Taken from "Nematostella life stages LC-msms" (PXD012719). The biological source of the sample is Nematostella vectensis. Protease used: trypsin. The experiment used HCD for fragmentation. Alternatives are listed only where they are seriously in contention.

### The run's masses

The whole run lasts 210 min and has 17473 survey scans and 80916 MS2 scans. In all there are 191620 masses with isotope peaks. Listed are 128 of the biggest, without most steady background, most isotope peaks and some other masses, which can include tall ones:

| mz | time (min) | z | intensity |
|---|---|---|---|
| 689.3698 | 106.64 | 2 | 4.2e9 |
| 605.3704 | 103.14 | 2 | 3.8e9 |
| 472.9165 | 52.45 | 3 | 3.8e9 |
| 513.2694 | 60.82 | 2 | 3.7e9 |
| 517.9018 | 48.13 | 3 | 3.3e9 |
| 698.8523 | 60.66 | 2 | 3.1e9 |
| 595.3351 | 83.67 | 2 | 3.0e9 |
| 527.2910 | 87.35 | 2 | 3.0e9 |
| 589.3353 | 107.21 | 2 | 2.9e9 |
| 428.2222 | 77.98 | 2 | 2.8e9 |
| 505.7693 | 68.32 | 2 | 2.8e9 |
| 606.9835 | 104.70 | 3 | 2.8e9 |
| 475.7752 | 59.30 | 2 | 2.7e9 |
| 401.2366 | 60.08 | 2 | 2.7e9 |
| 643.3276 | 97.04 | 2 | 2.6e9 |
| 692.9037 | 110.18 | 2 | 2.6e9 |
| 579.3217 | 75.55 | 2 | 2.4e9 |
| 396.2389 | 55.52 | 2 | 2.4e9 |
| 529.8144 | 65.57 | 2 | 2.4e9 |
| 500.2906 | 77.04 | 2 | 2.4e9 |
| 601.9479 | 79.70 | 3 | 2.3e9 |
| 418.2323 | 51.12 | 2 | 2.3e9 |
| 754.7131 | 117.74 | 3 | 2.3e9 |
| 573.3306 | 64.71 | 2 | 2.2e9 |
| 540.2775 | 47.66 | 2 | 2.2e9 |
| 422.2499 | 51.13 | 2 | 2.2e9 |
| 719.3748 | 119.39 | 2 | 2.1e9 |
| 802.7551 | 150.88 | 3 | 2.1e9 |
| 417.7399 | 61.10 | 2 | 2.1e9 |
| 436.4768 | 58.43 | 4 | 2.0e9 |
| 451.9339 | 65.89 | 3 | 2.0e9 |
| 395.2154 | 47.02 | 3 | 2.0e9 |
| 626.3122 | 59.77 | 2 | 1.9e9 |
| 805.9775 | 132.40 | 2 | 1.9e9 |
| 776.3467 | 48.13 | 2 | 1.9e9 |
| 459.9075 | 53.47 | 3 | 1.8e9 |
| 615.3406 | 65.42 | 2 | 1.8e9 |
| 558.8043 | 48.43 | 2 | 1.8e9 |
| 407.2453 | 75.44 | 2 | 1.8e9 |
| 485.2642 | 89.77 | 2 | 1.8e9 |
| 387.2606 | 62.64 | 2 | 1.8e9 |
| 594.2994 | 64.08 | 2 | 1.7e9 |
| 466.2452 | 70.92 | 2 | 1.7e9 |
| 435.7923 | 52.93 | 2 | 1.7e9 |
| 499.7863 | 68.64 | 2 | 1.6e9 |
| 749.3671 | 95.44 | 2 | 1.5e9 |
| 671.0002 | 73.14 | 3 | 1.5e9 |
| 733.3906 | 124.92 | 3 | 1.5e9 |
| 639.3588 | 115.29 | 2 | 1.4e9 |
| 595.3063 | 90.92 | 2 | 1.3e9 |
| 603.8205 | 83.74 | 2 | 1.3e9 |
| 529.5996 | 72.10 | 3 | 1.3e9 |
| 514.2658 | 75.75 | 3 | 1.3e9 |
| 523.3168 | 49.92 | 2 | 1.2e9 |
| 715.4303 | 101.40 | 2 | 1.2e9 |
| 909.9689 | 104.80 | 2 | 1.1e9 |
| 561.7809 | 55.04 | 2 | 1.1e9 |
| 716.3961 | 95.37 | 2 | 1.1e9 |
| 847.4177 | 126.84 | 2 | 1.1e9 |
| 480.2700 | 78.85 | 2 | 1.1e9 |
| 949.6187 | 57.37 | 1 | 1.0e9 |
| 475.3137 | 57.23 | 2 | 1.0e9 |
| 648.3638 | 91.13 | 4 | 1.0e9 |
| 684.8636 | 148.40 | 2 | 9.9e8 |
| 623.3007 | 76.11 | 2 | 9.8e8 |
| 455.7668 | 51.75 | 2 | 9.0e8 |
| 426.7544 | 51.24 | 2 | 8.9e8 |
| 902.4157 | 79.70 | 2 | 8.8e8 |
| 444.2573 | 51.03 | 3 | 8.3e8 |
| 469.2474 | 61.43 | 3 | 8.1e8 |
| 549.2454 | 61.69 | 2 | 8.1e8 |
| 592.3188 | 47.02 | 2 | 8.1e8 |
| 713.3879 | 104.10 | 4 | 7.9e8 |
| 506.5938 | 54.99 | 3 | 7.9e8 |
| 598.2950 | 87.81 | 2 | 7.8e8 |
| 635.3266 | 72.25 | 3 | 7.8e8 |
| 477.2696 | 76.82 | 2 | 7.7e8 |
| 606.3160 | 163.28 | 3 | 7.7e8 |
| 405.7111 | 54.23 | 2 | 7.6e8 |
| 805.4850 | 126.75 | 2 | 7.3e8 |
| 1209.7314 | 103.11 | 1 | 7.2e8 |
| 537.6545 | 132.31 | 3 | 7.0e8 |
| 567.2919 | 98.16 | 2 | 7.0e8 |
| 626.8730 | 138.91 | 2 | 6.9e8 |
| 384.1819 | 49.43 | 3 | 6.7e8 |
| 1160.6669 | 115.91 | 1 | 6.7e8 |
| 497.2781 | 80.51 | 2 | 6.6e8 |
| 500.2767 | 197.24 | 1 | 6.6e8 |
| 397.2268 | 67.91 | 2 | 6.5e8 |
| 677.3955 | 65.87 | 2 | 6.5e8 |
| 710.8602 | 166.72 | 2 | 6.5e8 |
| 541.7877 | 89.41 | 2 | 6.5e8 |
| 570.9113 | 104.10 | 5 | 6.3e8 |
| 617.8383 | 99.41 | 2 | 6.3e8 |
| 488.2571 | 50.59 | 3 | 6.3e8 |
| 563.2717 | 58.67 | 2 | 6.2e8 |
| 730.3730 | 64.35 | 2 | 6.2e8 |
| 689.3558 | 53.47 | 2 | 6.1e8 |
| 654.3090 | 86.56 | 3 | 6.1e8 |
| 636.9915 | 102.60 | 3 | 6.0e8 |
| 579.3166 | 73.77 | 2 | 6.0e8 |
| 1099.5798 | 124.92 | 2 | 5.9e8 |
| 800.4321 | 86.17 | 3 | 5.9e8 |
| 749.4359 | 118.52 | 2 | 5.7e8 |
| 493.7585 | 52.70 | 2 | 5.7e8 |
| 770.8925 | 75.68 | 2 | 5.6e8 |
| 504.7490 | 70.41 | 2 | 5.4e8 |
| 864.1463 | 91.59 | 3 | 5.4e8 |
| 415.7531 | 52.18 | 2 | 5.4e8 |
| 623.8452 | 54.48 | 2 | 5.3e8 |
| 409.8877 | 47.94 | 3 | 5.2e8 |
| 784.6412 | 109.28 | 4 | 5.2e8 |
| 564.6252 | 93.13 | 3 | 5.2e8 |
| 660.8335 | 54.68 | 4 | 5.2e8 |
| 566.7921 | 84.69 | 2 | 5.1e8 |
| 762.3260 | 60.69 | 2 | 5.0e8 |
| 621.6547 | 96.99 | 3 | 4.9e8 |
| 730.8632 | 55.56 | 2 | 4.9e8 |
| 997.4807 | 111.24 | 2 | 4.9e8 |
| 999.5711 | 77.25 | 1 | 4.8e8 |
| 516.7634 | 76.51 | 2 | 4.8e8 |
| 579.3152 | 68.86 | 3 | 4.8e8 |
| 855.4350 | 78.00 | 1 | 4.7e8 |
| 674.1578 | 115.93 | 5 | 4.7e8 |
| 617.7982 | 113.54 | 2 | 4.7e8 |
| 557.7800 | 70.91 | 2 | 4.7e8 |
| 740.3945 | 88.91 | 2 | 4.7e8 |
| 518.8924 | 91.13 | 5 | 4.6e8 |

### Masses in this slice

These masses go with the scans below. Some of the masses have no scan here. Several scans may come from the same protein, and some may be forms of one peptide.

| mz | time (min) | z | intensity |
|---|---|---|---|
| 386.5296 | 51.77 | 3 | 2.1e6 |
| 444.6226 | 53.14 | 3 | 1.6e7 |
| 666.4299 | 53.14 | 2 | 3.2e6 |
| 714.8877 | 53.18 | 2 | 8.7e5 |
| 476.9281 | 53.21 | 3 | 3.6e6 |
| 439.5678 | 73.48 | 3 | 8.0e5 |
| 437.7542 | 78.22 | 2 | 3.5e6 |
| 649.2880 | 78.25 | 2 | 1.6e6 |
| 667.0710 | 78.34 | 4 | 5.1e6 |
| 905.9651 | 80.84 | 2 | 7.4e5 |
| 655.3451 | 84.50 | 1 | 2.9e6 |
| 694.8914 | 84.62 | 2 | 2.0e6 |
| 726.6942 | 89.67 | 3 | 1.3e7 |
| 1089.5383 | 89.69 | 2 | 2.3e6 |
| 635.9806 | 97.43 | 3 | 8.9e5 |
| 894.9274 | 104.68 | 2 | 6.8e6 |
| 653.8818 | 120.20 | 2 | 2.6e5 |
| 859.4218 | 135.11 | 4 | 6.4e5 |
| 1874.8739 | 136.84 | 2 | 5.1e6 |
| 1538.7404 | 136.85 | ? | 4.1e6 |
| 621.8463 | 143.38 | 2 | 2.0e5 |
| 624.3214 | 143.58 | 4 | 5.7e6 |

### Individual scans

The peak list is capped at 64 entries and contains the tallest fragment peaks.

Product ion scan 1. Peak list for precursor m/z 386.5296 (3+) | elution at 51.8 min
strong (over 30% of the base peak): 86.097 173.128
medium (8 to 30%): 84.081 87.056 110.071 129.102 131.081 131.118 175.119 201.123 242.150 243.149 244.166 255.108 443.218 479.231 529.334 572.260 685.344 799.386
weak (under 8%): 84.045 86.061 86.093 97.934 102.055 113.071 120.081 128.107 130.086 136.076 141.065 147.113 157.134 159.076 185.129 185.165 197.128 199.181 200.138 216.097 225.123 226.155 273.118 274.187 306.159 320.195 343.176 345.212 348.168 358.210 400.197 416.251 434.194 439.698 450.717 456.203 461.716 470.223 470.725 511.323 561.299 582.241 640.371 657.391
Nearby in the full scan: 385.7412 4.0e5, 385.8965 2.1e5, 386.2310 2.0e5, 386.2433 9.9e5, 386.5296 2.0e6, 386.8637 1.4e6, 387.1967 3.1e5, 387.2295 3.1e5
Peak annotations: y1 at 175.12; y2 at 306.16; y3 at 443.22; y4 at 572.26; y5 at 685.34; y5^2 at 343.18; y6 at 799.39; y6^2 at 400.20; y7^2 at 450.72; y8^2 at 479.23; b2 at 201.12; y8-18^2 at 470.22; b5-17 at 456.20; a2 at 173.13; int GT-28 at 131.08; int GT-18 at 141.07; int GT at 159.08; int TN at 216.10; int GTN-18 at 255.11; int GTN at 273.12; imm. E-18 at 84.05; imm. L/I at 86.10; imm. N at 87.06; imm. E at 102.06; imm. H at 110.07; y8-18^2+i at 470.73
What it could be:
#1 SLGTNIEHMR 99%
Protein: Thymidylate kinase (NEMVEDRAFT_v1g243597, A7S8M7)

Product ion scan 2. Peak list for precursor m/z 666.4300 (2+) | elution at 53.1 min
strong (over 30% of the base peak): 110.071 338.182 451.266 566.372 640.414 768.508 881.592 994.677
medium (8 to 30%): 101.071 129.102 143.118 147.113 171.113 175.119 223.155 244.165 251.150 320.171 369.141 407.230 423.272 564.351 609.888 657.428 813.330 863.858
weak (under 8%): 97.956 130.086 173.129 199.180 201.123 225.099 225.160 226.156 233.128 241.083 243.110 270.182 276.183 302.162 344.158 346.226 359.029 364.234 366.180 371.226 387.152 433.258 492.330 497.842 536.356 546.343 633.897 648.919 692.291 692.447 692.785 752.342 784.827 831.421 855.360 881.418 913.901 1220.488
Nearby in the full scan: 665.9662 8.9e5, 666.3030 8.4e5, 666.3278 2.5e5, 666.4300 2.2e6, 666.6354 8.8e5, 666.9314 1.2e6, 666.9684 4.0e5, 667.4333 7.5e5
Peak annotations: y1 at 175.12; y6 at 640.41; y7 at 768.51; y8 at 881.59; y9 at 994.68; y9^2 at 497.84; y10^2 at 566.37; y11^2 at 609.89; b2 at 201.12; b3 at 338.18; b4 at 451.27; b5 at 564.35; b6 at 692.45; b3-18 at 320.17; b4-18 at 433.26; b5-18 at 546.34; a2 at 173.13; a4 at 423.27; a5 at 536.36; parent-18^2 at 657.43; int HI-28 at 223.16; int SH at 225.10; int KP at 226.16; int HI at 251.15; int HIL at 364.23; int HILK at 492.33; imm. H at 110.07
What it could be:
#1 LSHILKPAIIAR 99%
Protein: F5/8 type C domain-containing protein (NEMVEDRAFT_v1g239698, A7RP38)

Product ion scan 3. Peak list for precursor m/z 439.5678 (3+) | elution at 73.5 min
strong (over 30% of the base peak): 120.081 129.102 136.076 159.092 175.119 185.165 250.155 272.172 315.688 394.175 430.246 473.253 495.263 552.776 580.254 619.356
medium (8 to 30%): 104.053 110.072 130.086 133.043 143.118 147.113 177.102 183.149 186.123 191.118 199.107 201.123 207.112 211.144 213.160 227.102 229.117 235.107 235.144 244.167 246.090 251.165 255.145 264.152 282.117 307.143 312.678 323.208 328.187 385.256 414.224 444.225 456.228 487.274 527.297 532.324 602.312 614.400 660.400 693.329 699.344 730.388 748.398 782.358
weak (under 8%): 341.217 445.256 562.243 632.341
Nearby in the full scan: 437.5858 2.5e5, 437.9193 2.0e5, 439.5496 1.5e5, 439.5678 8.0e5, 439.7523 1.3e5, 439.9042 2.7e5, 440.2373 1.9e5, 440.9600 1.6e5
Peak annotations: y1 at 147.11; y2 at 307.14; y3 at 394.18; y4 at 580.25; y7^2 at 444.23; b4 at 430.25; b5 at 527.30; b5^2 at 264.15; b6^2 at 312.68; y1-18 at 129.10; y1-17 at 130.09; y4-18 at 562.24; y4-17^2 at 282.12; b4-17^2 at 207.11; b5-18^2 at 255.15; a2 at 177.10; int KPP at 323.21; imm. F at 120.08; imm. C(cam) at 133.04; imm. W at 159.09
What it could be:
#1 GFKPPPLWSC[+57.0215]K 99%
Protein: F5/8 type C domain-containing protein (NEMVEDRAFT_v1g239698, A7RP38)

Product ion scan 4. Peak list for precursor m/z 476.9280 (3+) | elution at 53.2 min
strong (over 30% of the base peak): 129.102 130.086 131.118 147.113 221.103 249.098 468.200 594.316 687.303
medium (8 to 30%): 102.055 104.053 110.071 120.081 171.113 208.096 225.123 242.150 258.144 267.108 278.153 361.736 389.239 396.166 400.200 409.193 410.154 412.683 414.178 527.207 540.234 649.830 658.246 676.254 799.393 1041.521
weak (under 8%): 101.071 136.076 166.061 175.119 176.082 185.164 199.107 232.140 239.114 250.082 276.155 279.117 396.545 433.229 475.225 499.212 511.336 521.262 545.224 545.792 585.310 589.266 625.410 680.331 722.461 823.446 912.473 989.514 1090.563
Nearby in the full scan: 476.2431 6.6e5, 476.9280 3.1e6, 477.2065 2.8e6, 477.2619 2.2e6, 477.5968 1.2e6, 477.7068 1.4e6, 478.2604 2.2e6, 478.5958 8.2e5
Peak annotations: y1 at 147.11; y2 at 276.16; y3 at 389.24; y9 at 1090.56; y9^2 at 545.79; y10^2 at 594.32; y10^3 at 396.55; b2 at 242.15; y1-18 at 129.10; y1-17 at 130.09; y2-18 at 258.14; y10-18^2 at 585.31; y11-17^2 at 649.83; b2-17 at 225.12; imm. Q at 101.07; imm. E at 102.06
What it could be:
#1 IQPTTDRIDIEK 99%
Protein: TIP41-like protein (NEMVEDRAFT_v1g232080, A7RPF4)

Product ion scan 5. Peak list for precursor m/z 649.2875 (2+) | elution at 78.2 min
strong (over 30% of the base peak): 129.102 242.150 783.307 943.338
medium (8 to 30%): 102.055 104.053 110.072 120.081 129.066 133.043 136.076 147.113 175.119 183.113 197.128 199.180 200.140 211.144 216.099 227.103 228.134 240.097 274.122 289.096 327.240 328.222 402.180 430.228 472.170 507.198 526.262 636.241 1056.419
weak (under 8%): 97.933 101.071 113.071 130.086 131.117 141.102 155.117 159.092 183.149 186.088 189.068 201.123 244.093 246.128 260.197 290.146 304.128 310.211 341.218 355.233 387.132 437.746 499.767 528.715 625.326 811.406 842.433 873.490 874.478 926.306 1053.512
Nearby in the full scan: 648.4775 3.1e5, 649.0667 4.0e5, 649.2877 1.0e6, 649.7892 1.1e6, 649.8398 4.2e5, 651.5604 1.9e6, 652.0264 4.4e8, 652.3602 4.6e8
Peak annotations: y1 at 175.12; y2 at 290.15; y4 at 507.20; y5 at 636.24; y6 at 783.31; y7 at 943.34; y7^2 at 472.17; y8 at 1056.42; y8^2 at 528.72; b2 at 129.07; b3 at 242.15; b4 at 355.23; y7-17 at 926.31; a2 at 101.07; a4 at 327.24; int IC[+57.0215]-28 at 246.13; int IC[+57.0215] at 274.12; imm. E at 102.06; imm. F at 120.08; imm. C(cam) at 133.04
What it could be:
#1 GALIC[+57.0215]FEGC[+57.0215]DR 99%
Protein: Thymidylate kinase (NEMVEDRAFT_v1g243597, A7S8M7)

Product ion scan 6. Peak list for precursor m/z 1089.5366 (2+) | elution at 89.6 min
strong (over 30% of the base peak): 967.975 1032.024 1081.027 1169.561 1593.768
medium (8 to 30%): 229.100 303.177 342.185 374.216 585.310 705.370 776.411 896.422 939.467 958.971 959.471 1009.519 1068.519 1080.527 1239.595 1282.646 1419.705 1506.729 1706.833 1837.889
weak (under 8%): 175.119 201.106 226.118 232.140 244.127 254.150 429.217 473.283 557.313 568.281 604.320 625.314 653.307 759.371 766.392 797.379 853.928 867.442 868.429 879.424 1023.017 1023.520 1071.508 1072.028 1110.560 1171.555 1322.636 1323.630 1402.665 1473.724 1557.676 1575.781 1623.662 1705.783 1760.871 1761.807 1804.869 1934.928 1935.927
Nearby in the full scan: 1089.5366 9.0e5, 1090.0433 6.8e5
Peak annotations: y1 at 175.12; y2 at 232.14; y3 at 303.18; y4 at 374.22; y5 at 473.28; y6 at 604.32; y7 at 705.37; y8 at 776.41; y9 at 939.47; y10 at 1068.52; y11 at 1169.56; y12 at 1282.65; y13 at 1419.71; y14 at 1506.73; y15 at 1593.77; y15^2 at 797.38; y16 at 1706.83; y16^2 at 853.93; y17 at 1837.89; y18 at 1934.93; y18^2 at 967.98; y19^2 at 1032.02; b2 at 244.13; b5 at 585.31; b7 at 759.37; b8 at 896.42; b9 at 1009.52; b10 at 1110.56; b11 at 1239.60; b12 at 1402.67; b13 at 1473.72; b15 at 1705.78; b16 at 1804.87; y15-18 at 1575.78; y18-18^2 at 958.97; y18-17^2 at 959.47; y19-18^2 at 1023.02; y19-17^2 at 1023.52; b2-18 at 226.12; b5-17 at 568.28; a5 at 557.31; a8 at 868.43; parent-18^2 at 1080.53; parent-17^2 at 1081.03; int PM-28 at 201.11; int PM at 229.10; int PML at 342.19; int PMLS at 429.22; int PMLSSH at 653.31; y18+i at 1935.93
What it could be:
#1 DKPMLSSHLTEYATMVAAGR 75%
#2 another sequence or form 25%

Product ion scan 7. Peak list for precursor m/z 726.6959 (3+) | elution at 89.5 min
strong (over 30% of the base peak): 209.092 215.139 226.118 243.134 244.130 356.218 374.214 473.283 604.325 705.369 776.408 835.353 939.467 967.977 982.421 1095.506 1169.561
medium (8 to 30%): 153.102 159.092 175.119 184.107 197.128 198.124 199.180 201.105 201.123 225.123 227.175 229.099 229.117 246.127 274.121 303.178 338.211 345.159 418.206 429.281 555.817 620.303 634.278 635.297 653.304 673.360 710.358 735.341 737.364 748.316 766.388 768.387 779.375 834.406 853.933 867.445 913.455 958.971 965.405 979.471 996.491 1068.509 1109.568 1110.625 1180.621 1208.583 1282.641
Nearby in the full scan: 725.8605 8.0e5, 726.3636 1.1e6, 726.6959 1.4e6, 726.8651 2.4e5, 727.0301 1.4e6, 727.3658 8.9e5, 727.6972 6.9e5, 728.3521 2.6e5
Peak annotations: y1 at 175.12; y3 at 303.18; y4 at 374.21; y5 at 473.28; y6 at 604.33; y7 at 705.37; y8 at 776.41; y9 at 939.47; y10 at 1068.51; y11 at 1169.56; y12 at 1282.64; y13^2 at 710.36; y16^2 at 853.93; y18^2 at 967.98; b2 at 244.13; b11^2 at 620.30; b13^2 at 737.36; y18-18^2 at 958.97; b2-18 at 226.12; b14-17^2 at 779.38; int LT-18 at 197.13; int PM-28 at 201.11; int LS at 201.12; int LT at 215.14; int PM at 229.10; int PMLSSH at 653.30
What it could be:
#1 DKPMLSSHLTEYATMVAAGR 75%
#2 another sequence or form 25%

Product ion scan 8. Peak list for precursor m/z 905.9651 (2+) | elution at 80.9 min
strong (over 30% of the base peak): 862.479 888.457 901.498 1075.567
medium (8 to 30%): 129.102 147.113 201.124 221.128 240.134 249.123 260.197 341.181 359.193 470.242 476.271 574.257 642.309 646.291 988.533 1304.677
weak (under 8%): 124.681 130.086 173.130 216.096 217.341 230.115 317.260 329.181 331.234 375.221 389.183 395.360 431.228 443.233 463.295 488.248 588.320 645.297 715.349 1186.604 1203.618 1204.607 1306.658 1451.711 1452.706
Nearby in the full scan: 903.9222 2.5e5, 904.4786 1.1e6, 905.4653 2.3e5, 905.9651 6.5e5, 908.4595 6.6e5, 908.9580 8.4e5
Peak annotations: none made
What it could be: unassigned

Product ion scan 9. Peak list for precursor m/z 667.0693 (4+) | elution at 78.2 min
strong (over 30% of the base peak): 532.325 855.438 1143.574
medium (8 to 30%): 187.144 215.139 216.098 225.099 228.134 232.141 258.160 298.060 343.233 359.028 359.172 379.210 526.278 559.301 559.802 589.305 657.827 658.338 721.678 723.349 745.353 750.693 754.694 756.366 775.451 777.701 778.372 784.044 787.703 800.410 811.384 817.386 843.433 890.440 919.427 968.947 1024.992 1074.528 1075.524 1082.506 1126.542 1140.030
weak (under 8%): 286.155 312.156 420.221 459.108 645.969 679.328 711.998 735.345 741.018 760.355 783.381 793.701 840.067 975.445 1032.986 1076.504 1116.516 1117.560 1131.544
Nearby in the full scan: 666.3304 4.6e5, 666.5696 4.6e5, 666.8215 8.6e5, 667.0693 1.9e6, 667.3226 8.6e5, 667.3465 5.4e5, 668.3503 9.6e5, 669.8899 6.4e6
Peak annotations: none made
What it could be: no reliable match

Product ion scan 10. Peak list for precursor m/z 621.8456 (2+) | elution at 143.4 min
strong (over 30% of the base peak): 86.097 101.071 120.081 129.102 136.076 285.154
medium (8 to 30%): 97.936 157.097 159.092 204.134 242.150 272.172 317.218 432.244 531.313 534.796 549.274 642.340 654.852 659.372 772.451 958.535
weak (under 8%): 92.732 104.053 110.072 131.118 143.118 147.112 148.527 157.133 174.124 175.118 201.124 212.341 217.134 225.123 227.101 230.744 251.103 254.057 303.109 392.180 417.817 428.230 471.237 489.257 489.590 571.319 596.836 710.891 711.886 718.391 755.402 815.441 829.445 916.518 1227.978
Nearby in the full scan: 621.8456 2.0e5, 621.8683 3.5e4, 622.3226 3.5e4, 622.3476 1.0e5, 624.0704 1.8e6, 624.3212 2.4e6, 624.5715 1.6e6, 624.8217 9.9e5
Peak annotations: y1 at 147.11; y2 at 204.13; y3 at 317.22; y4 at 432.24; y5 at 531.31; y6 at 659.37; y7 at 772.45; y8 at 958.54; b1 at 157.10; b2 at 285.15; b3 at 471.24; y6-17 at 642.34; y9-18^2 at 534.80; a1 at 129.10; int LQ at 242.15; int QWL at 428.23; imm. L/I at 86.10; imm. Q at 101.07; imm. W at 159.09
What it could be:
#1 [+43.0058]-LQWLQVDLGK 90%
Protein: F5/8 type C domain-containing protein (NEMVEDRAFT_v1g239698, A7RP38)

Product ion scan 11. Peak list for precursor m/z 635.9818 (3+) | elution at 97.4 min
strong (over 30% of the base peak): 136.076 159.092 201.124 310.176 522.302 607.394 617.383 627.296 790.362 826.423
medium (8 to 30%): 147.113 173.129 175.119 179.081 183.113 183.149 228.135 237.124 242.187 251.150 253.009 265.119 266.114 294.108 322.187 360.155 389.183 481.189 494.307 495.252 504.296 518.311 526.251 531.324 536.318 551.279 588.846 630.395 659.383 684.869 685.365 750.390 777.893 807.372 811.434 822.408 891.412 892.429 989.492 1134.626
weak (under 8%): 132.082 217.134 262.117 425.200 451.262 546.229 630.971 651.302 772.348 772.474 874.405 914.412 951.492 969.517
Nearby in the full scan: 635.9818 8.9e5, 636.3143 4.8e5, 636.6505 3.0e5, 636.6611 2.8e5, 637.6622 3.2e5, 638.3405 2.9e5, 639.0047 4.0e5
Peak annotations: y1 at 147.11; y2 at 310.18; y3 at 425.20; y4 at 526.25; y5 at 627.30; y6 at 790.36; y7 at 891.41; y6-18 at 772.35; b7-18 at 811.43; a2 at 201.12; int PFD at 360.16; int YTTD at 481.19; imm. Y at 136.08; imm. W at 159.09
What it could be:
#1 EVIKPFDWTYTTDYK 98%
Protein: TIP41-like protein (NEMVEDRAFT_v1g232080, A7RPF4)

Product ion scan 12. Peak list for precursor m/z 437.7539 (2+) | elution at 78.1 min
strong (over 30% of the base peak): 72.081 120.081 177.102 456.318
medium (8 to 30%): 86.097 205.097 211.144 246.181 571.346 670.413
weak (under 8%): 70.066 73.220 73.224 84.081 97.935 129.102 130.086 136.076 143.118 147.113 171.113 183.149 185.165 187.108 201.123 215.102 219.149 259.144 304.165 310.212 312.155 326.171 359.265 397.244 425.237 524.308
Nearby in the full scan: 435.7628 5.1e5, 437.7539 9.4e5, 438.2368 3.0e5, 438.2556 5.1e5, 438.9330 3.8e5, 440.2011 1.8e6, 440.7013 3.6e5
Peak annotations: y1 at 147.11; y2 at 246.18; y3 at 359.27; y4 at 456.32; y5 at 571.35; y6 at 670.41; b2 at 205.10; b3 at 304.17; y1-18 at 129.10; y1-17 at 130.09; a2 at 177.10; int PL-28 at 183.15; int VD-28 at 187.11; int PL at 211.14; int VD at 215.10; int PLV at 310.21; int VDP at 312.16; int DPL at 326.17; int VDPL at 425.24; imm. P at 70.07; imm. V at 72.08; imm. K-17 at 84.08; imm. L/I at 86.10; imm. F at 120.08
What it could be:
#1 GFVDPLVK 99%
Protein: F5/8 type C domain-containing protein (NEMVEDRAFT_v1g239698, A7RP38)

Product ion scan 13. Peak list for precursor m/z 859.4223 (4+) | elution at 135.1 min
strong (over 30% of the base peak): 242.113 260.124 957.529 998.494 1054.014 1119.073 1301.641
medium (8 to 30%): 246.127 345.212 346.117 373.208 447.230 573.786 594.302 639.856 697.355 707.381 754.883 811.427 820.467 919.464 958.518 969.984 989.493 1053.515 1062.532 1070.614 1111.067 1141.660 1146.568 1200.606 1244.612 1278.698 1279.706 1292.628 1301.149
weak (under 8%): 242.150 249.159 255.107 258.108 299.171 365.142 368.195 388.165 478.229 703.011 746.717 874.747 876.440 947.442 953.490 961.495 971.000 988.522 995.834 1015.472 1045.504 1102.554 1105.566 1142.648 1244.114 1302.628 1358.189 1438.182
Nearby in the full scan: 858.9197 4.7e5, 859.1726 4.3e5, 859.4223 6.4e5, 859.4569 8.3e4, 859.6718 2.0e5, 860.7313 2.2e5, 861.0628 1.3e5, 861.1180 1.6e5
Peak annotations: y4 at 447.23; y5 at 594.30; y6 at 707.38; y7 at 820.47; y8 at 957.53; y9 at 1070.61; y10 at 1141.66; y11 at 1278.70; y11^2 at 639.86; y13^2 at 754.88; y14^2 at 811.43; y16^2 at 919.46; y17^2 at 969.98; y18^2 at 998.49; y19^2 at 1062.53; y20^2 at 1119.07; y21^2 at 1200.61; y22^2 at 1244.11; y23^2 at 1301.15; b3 at 260.12; b4 at 373.21; b27^3 at 995.83; y18-18^2 at 989.49; y19-18^2 at 1053.52; y19-17^2 at 1054.01; y23-17^2 at 1292.63; b3-18 at 242.11; a4 at 345.21; int LQ at 242.15; int IGQ at 299.17; int GQC[+57.0215] at 346.12; int C[+57.0215]IN at 388.17; int INSY at 478.23; y22^2+i at 1244.61; y11+i at 1279.71; y23^2+i at 1301.64
What it could be:
#1 STAIGQC[+57.0215]INSYLQGTSELDDHAIHLLFSANR via the M+3 peak 55%
#2 STAIGQC[+57.0215]IN[+0.9840]SYLQGTSELDDHAIHLLFSANR via the M+2 peak 40%
Deamidation and a 13C precursor both add about 1 Da.
Protein: Thymidylate kinase (NEMVEDRAFT_v1g243597, A7S8M7)

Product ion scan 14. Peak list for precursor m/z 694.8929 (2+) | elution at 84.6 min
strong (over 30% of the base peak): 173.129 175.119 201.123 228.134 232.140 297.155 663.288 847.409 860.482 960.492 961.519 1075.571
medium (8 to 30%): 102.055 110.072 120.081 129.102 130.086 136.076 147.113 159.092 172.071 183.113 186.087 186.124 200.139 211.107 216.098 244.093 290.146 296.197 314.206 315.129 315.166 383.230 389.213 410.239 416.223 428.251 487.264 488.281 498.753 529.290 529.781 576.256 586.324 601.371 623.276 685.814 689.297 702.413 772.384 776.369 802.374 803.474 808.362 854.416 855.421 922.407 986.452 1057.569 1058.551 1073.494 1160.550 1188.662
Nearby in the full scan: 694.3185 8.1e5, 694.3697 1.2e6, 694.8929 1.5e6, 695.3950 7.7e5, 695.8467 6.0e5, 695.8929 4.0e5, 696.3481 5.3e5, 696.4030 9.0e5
Peak annotations: y1 at 175.12; y2 at 290.15; y3 at 389.21; y4 at 488.28; y5 at 601.37; y6 at 702.41; y7 at 803.47; y8 at 860.48; y9 at 961.52; y10 at 1075.57; y11 at 1188.66; b2 at 201.12; b3 at 314.21; b4 at 428.25; b5 at 529.29; b6 at 586.32; y10-18 at 1057.57; y10-17 at 1058.55; y10-17^2 at 529.78; b2-18 at 183.11; b3-18 at 296.20; b4-18 at 410.24; a2 at 173.13; int LN-28 at 200.14; int NT at 216.10; int LN at 228.13
What it could be:
#1 SLLNTGTTIVVDR 99%
Protein: Thymidylate kinase (NEMVEDRAFT_v1g243597, A7S8M7)

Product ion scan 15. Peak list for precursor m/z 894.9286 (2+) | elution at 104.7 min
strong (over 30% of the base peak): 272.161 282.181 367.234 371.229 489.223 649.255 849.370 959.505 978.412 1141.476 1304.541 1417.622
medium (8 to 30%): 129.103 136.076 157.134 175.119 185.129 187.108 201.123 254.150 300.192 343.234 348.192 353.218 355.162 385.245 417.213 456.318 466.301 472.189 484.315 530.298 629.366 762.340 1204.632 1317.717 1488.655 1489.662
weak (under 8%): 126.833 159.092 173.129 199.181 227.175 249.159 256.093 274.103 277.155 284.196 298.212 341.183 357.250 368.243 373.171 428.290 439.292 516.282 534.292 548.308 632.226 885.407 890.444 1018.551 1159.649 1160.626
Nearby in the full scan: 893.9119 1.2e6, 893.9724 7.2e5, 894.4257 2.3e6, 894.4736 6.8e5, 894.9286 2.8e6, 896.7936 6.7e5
Peak annotations: y1 at 175.12; y4 at 489.22; y5 at 649.26; y6 at 762.34; y7 at 849.37; y8 at 978.41; y9 at 1141.48; y10 at 1304.54; y11 at 1417.62; y12 at 1488.66; b2 at 187.11; b3 at 300.19; b4 at 371.23; b5 at 484.32; y5-17 at 632.23; b3-18 at 282.18; b4-18 at 353.22; b5-18 at 466.30; b6-18 at 629.37; a4 at 343.23; a5 at 456.32; int IA-28 at 157.13; int SI-28 at 173.13; int IA at 185.13; int SI at 201.12; int LY-28 at 249.16; int SIA-18 at 254.15; int SIA at 272.16; int LY at 277.16; int IAL at 298.21; int ALY at 348.19; int SIAL at 385.25; imm. Y at 136.08; y12+i at 1489.66
What it could be:
#1 VSIALYYESLC[+57.0215]PGC[+57.0215]R via the M+1 peak 99%
Protein: Gamma-interferon-inducible lysosomal thiol reductase (NEMVEDRAFT_v1g246231, A7SMR3)

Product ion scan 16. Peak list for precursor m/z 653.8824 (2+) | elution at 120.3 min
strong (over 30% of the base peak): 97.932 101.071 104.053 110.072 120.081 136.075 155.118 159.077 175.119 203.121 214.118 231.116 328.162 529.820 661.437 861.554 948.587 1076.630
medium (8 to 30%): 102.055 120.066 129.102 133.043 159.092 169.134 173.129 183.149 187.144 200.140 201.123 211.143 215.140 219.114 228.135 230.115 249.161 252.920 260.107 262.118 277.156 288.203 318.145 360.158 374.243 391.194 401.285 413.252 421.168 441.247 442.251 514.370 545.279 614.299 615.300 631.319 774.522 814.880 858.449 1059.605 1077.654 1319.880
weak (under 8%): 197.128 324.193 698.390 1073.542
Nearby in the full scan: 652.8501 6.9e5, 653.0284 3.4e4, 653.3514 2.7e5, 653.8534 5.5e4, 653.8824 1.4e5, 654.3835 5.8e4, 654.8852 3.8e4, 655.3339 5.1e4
Peak annotations: y1 at 175.12; y2 at 288.20; y3 at 401.29; y4 at 514.37; y5 at 661.44; y6 at 774.52; y7 at 861.55; y8 at 948.59; b2 at 231.12; y9-18^2 at 529.82; a2 at 203.12; int SL-28 at 173.13; int SL at 201.12; int MQ at 260.11; int LFL at 374.24; imm. Q at 101.07; imm. M at 104.05; imm. F at 120.08
What it could be:
#1 VMQSSLFLLLR 99%
Protein: TIP41-like protein (NEMVEDRAFT_v1g232080, A7RPF4)

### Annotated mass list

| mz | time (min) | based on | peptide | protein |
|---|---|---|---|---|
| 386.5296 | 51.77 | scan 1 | SLGTNIEHMR | Thymidylate kinase (A7S8M7) |
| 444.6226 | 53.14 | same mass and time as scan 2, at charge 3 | LSHILKPAIIAR | F5/8 type C domain-containing protein (A7RP38) |
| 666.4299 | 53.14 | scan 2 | LSHILKPAIIAR | F5/8 type C domain-containing protein (A7RP38) |
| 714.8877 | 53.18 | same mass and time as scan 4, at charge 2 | IQPTTDRIDIEK | TIP41-like protein (A7RPF4) |
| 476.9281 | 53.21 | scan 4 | IQPTTDRIDIEK | TIP41-like protein (A7RPF4) |
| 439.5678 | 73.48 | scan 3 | GFKPPPLWSC[+57.0215]K | F5/8 type C domain-containing protein (A7RP38) |
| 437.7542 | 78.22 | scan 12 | GFVDPLVK | F5/8 type C domain-containing protein (A7RP38) |
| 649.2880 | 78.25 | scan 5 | GALIC[+57.0215]FEGC[+57.0215]DR | Thymidylate kinase (A7S8M7) |
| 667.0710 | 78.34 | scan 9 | unknown | - |
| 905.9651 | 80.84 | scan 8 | unknown | - |
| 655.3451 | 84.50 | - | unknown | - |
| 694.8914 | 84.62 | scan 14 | SLLNTGTTIVVDR | Thymidylate kinase (A7S8M7) |
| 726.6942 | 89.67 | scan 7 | DKPMLSSHLTEYATMVAAGR (uncertain) | - |
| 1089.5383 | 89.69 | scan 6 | DKPMLSSHLTEYATMVAAGR (uncertain) | - |
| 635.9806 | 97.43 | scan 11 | EVIKPFDWTYTTDYK | TIP41-like protein (A7RPF4) |
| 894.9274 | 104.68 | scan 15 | VSIALYYESLC[+57.0215]PGC[+57.0215]R via the M+1 peak | Gamma-interferon-inducible lysosomal thiol reductase (A7SMR3) |
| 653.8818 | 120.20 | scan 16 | VMQSSLFLLLR | TIP41-like protein (A7RPF4) |
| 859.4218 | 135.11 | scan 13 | STAIGQC[+57.0215]INSYLQGTSELDDHAIHLLFSANR via the M+3 peak (uncertain) | Thymidylate kinase (A7S8M7) |
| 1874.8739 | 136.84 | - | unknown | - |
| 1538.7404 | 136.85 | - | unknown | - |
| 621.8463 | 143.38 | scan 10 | [+43.0058]-LQWLQVDLGK | F5/8 type C domain-containing protein (A7RP38) |
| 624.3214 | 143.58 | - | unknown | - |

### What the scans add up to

- Scans 1, 5, 13 and 14: 4 peptides of Thymidylate kinase (NEMVEDRAFT_v1g243597, A7S8M7). These scans cover residues 7-17, 33-42, 47-77 and 86-98 of its 214 residues.
- Scans 2, 3, 10 and 12: 4 peptides of F5/8 type C domain-containing protein (NEMVEDRAFT_v1g239698, A7RP38). These scans cover residues 128-135, 244-255, 280-290 and 342-351 of its 762 residues.
- Scans 4, 11 and 16: 3 peptides of TIP41-like protein (NEMVEDRAFT_v1g232080, A7RPF4). These scans cover residues 97-111, 124-135 and 169-179 of its 265 residues.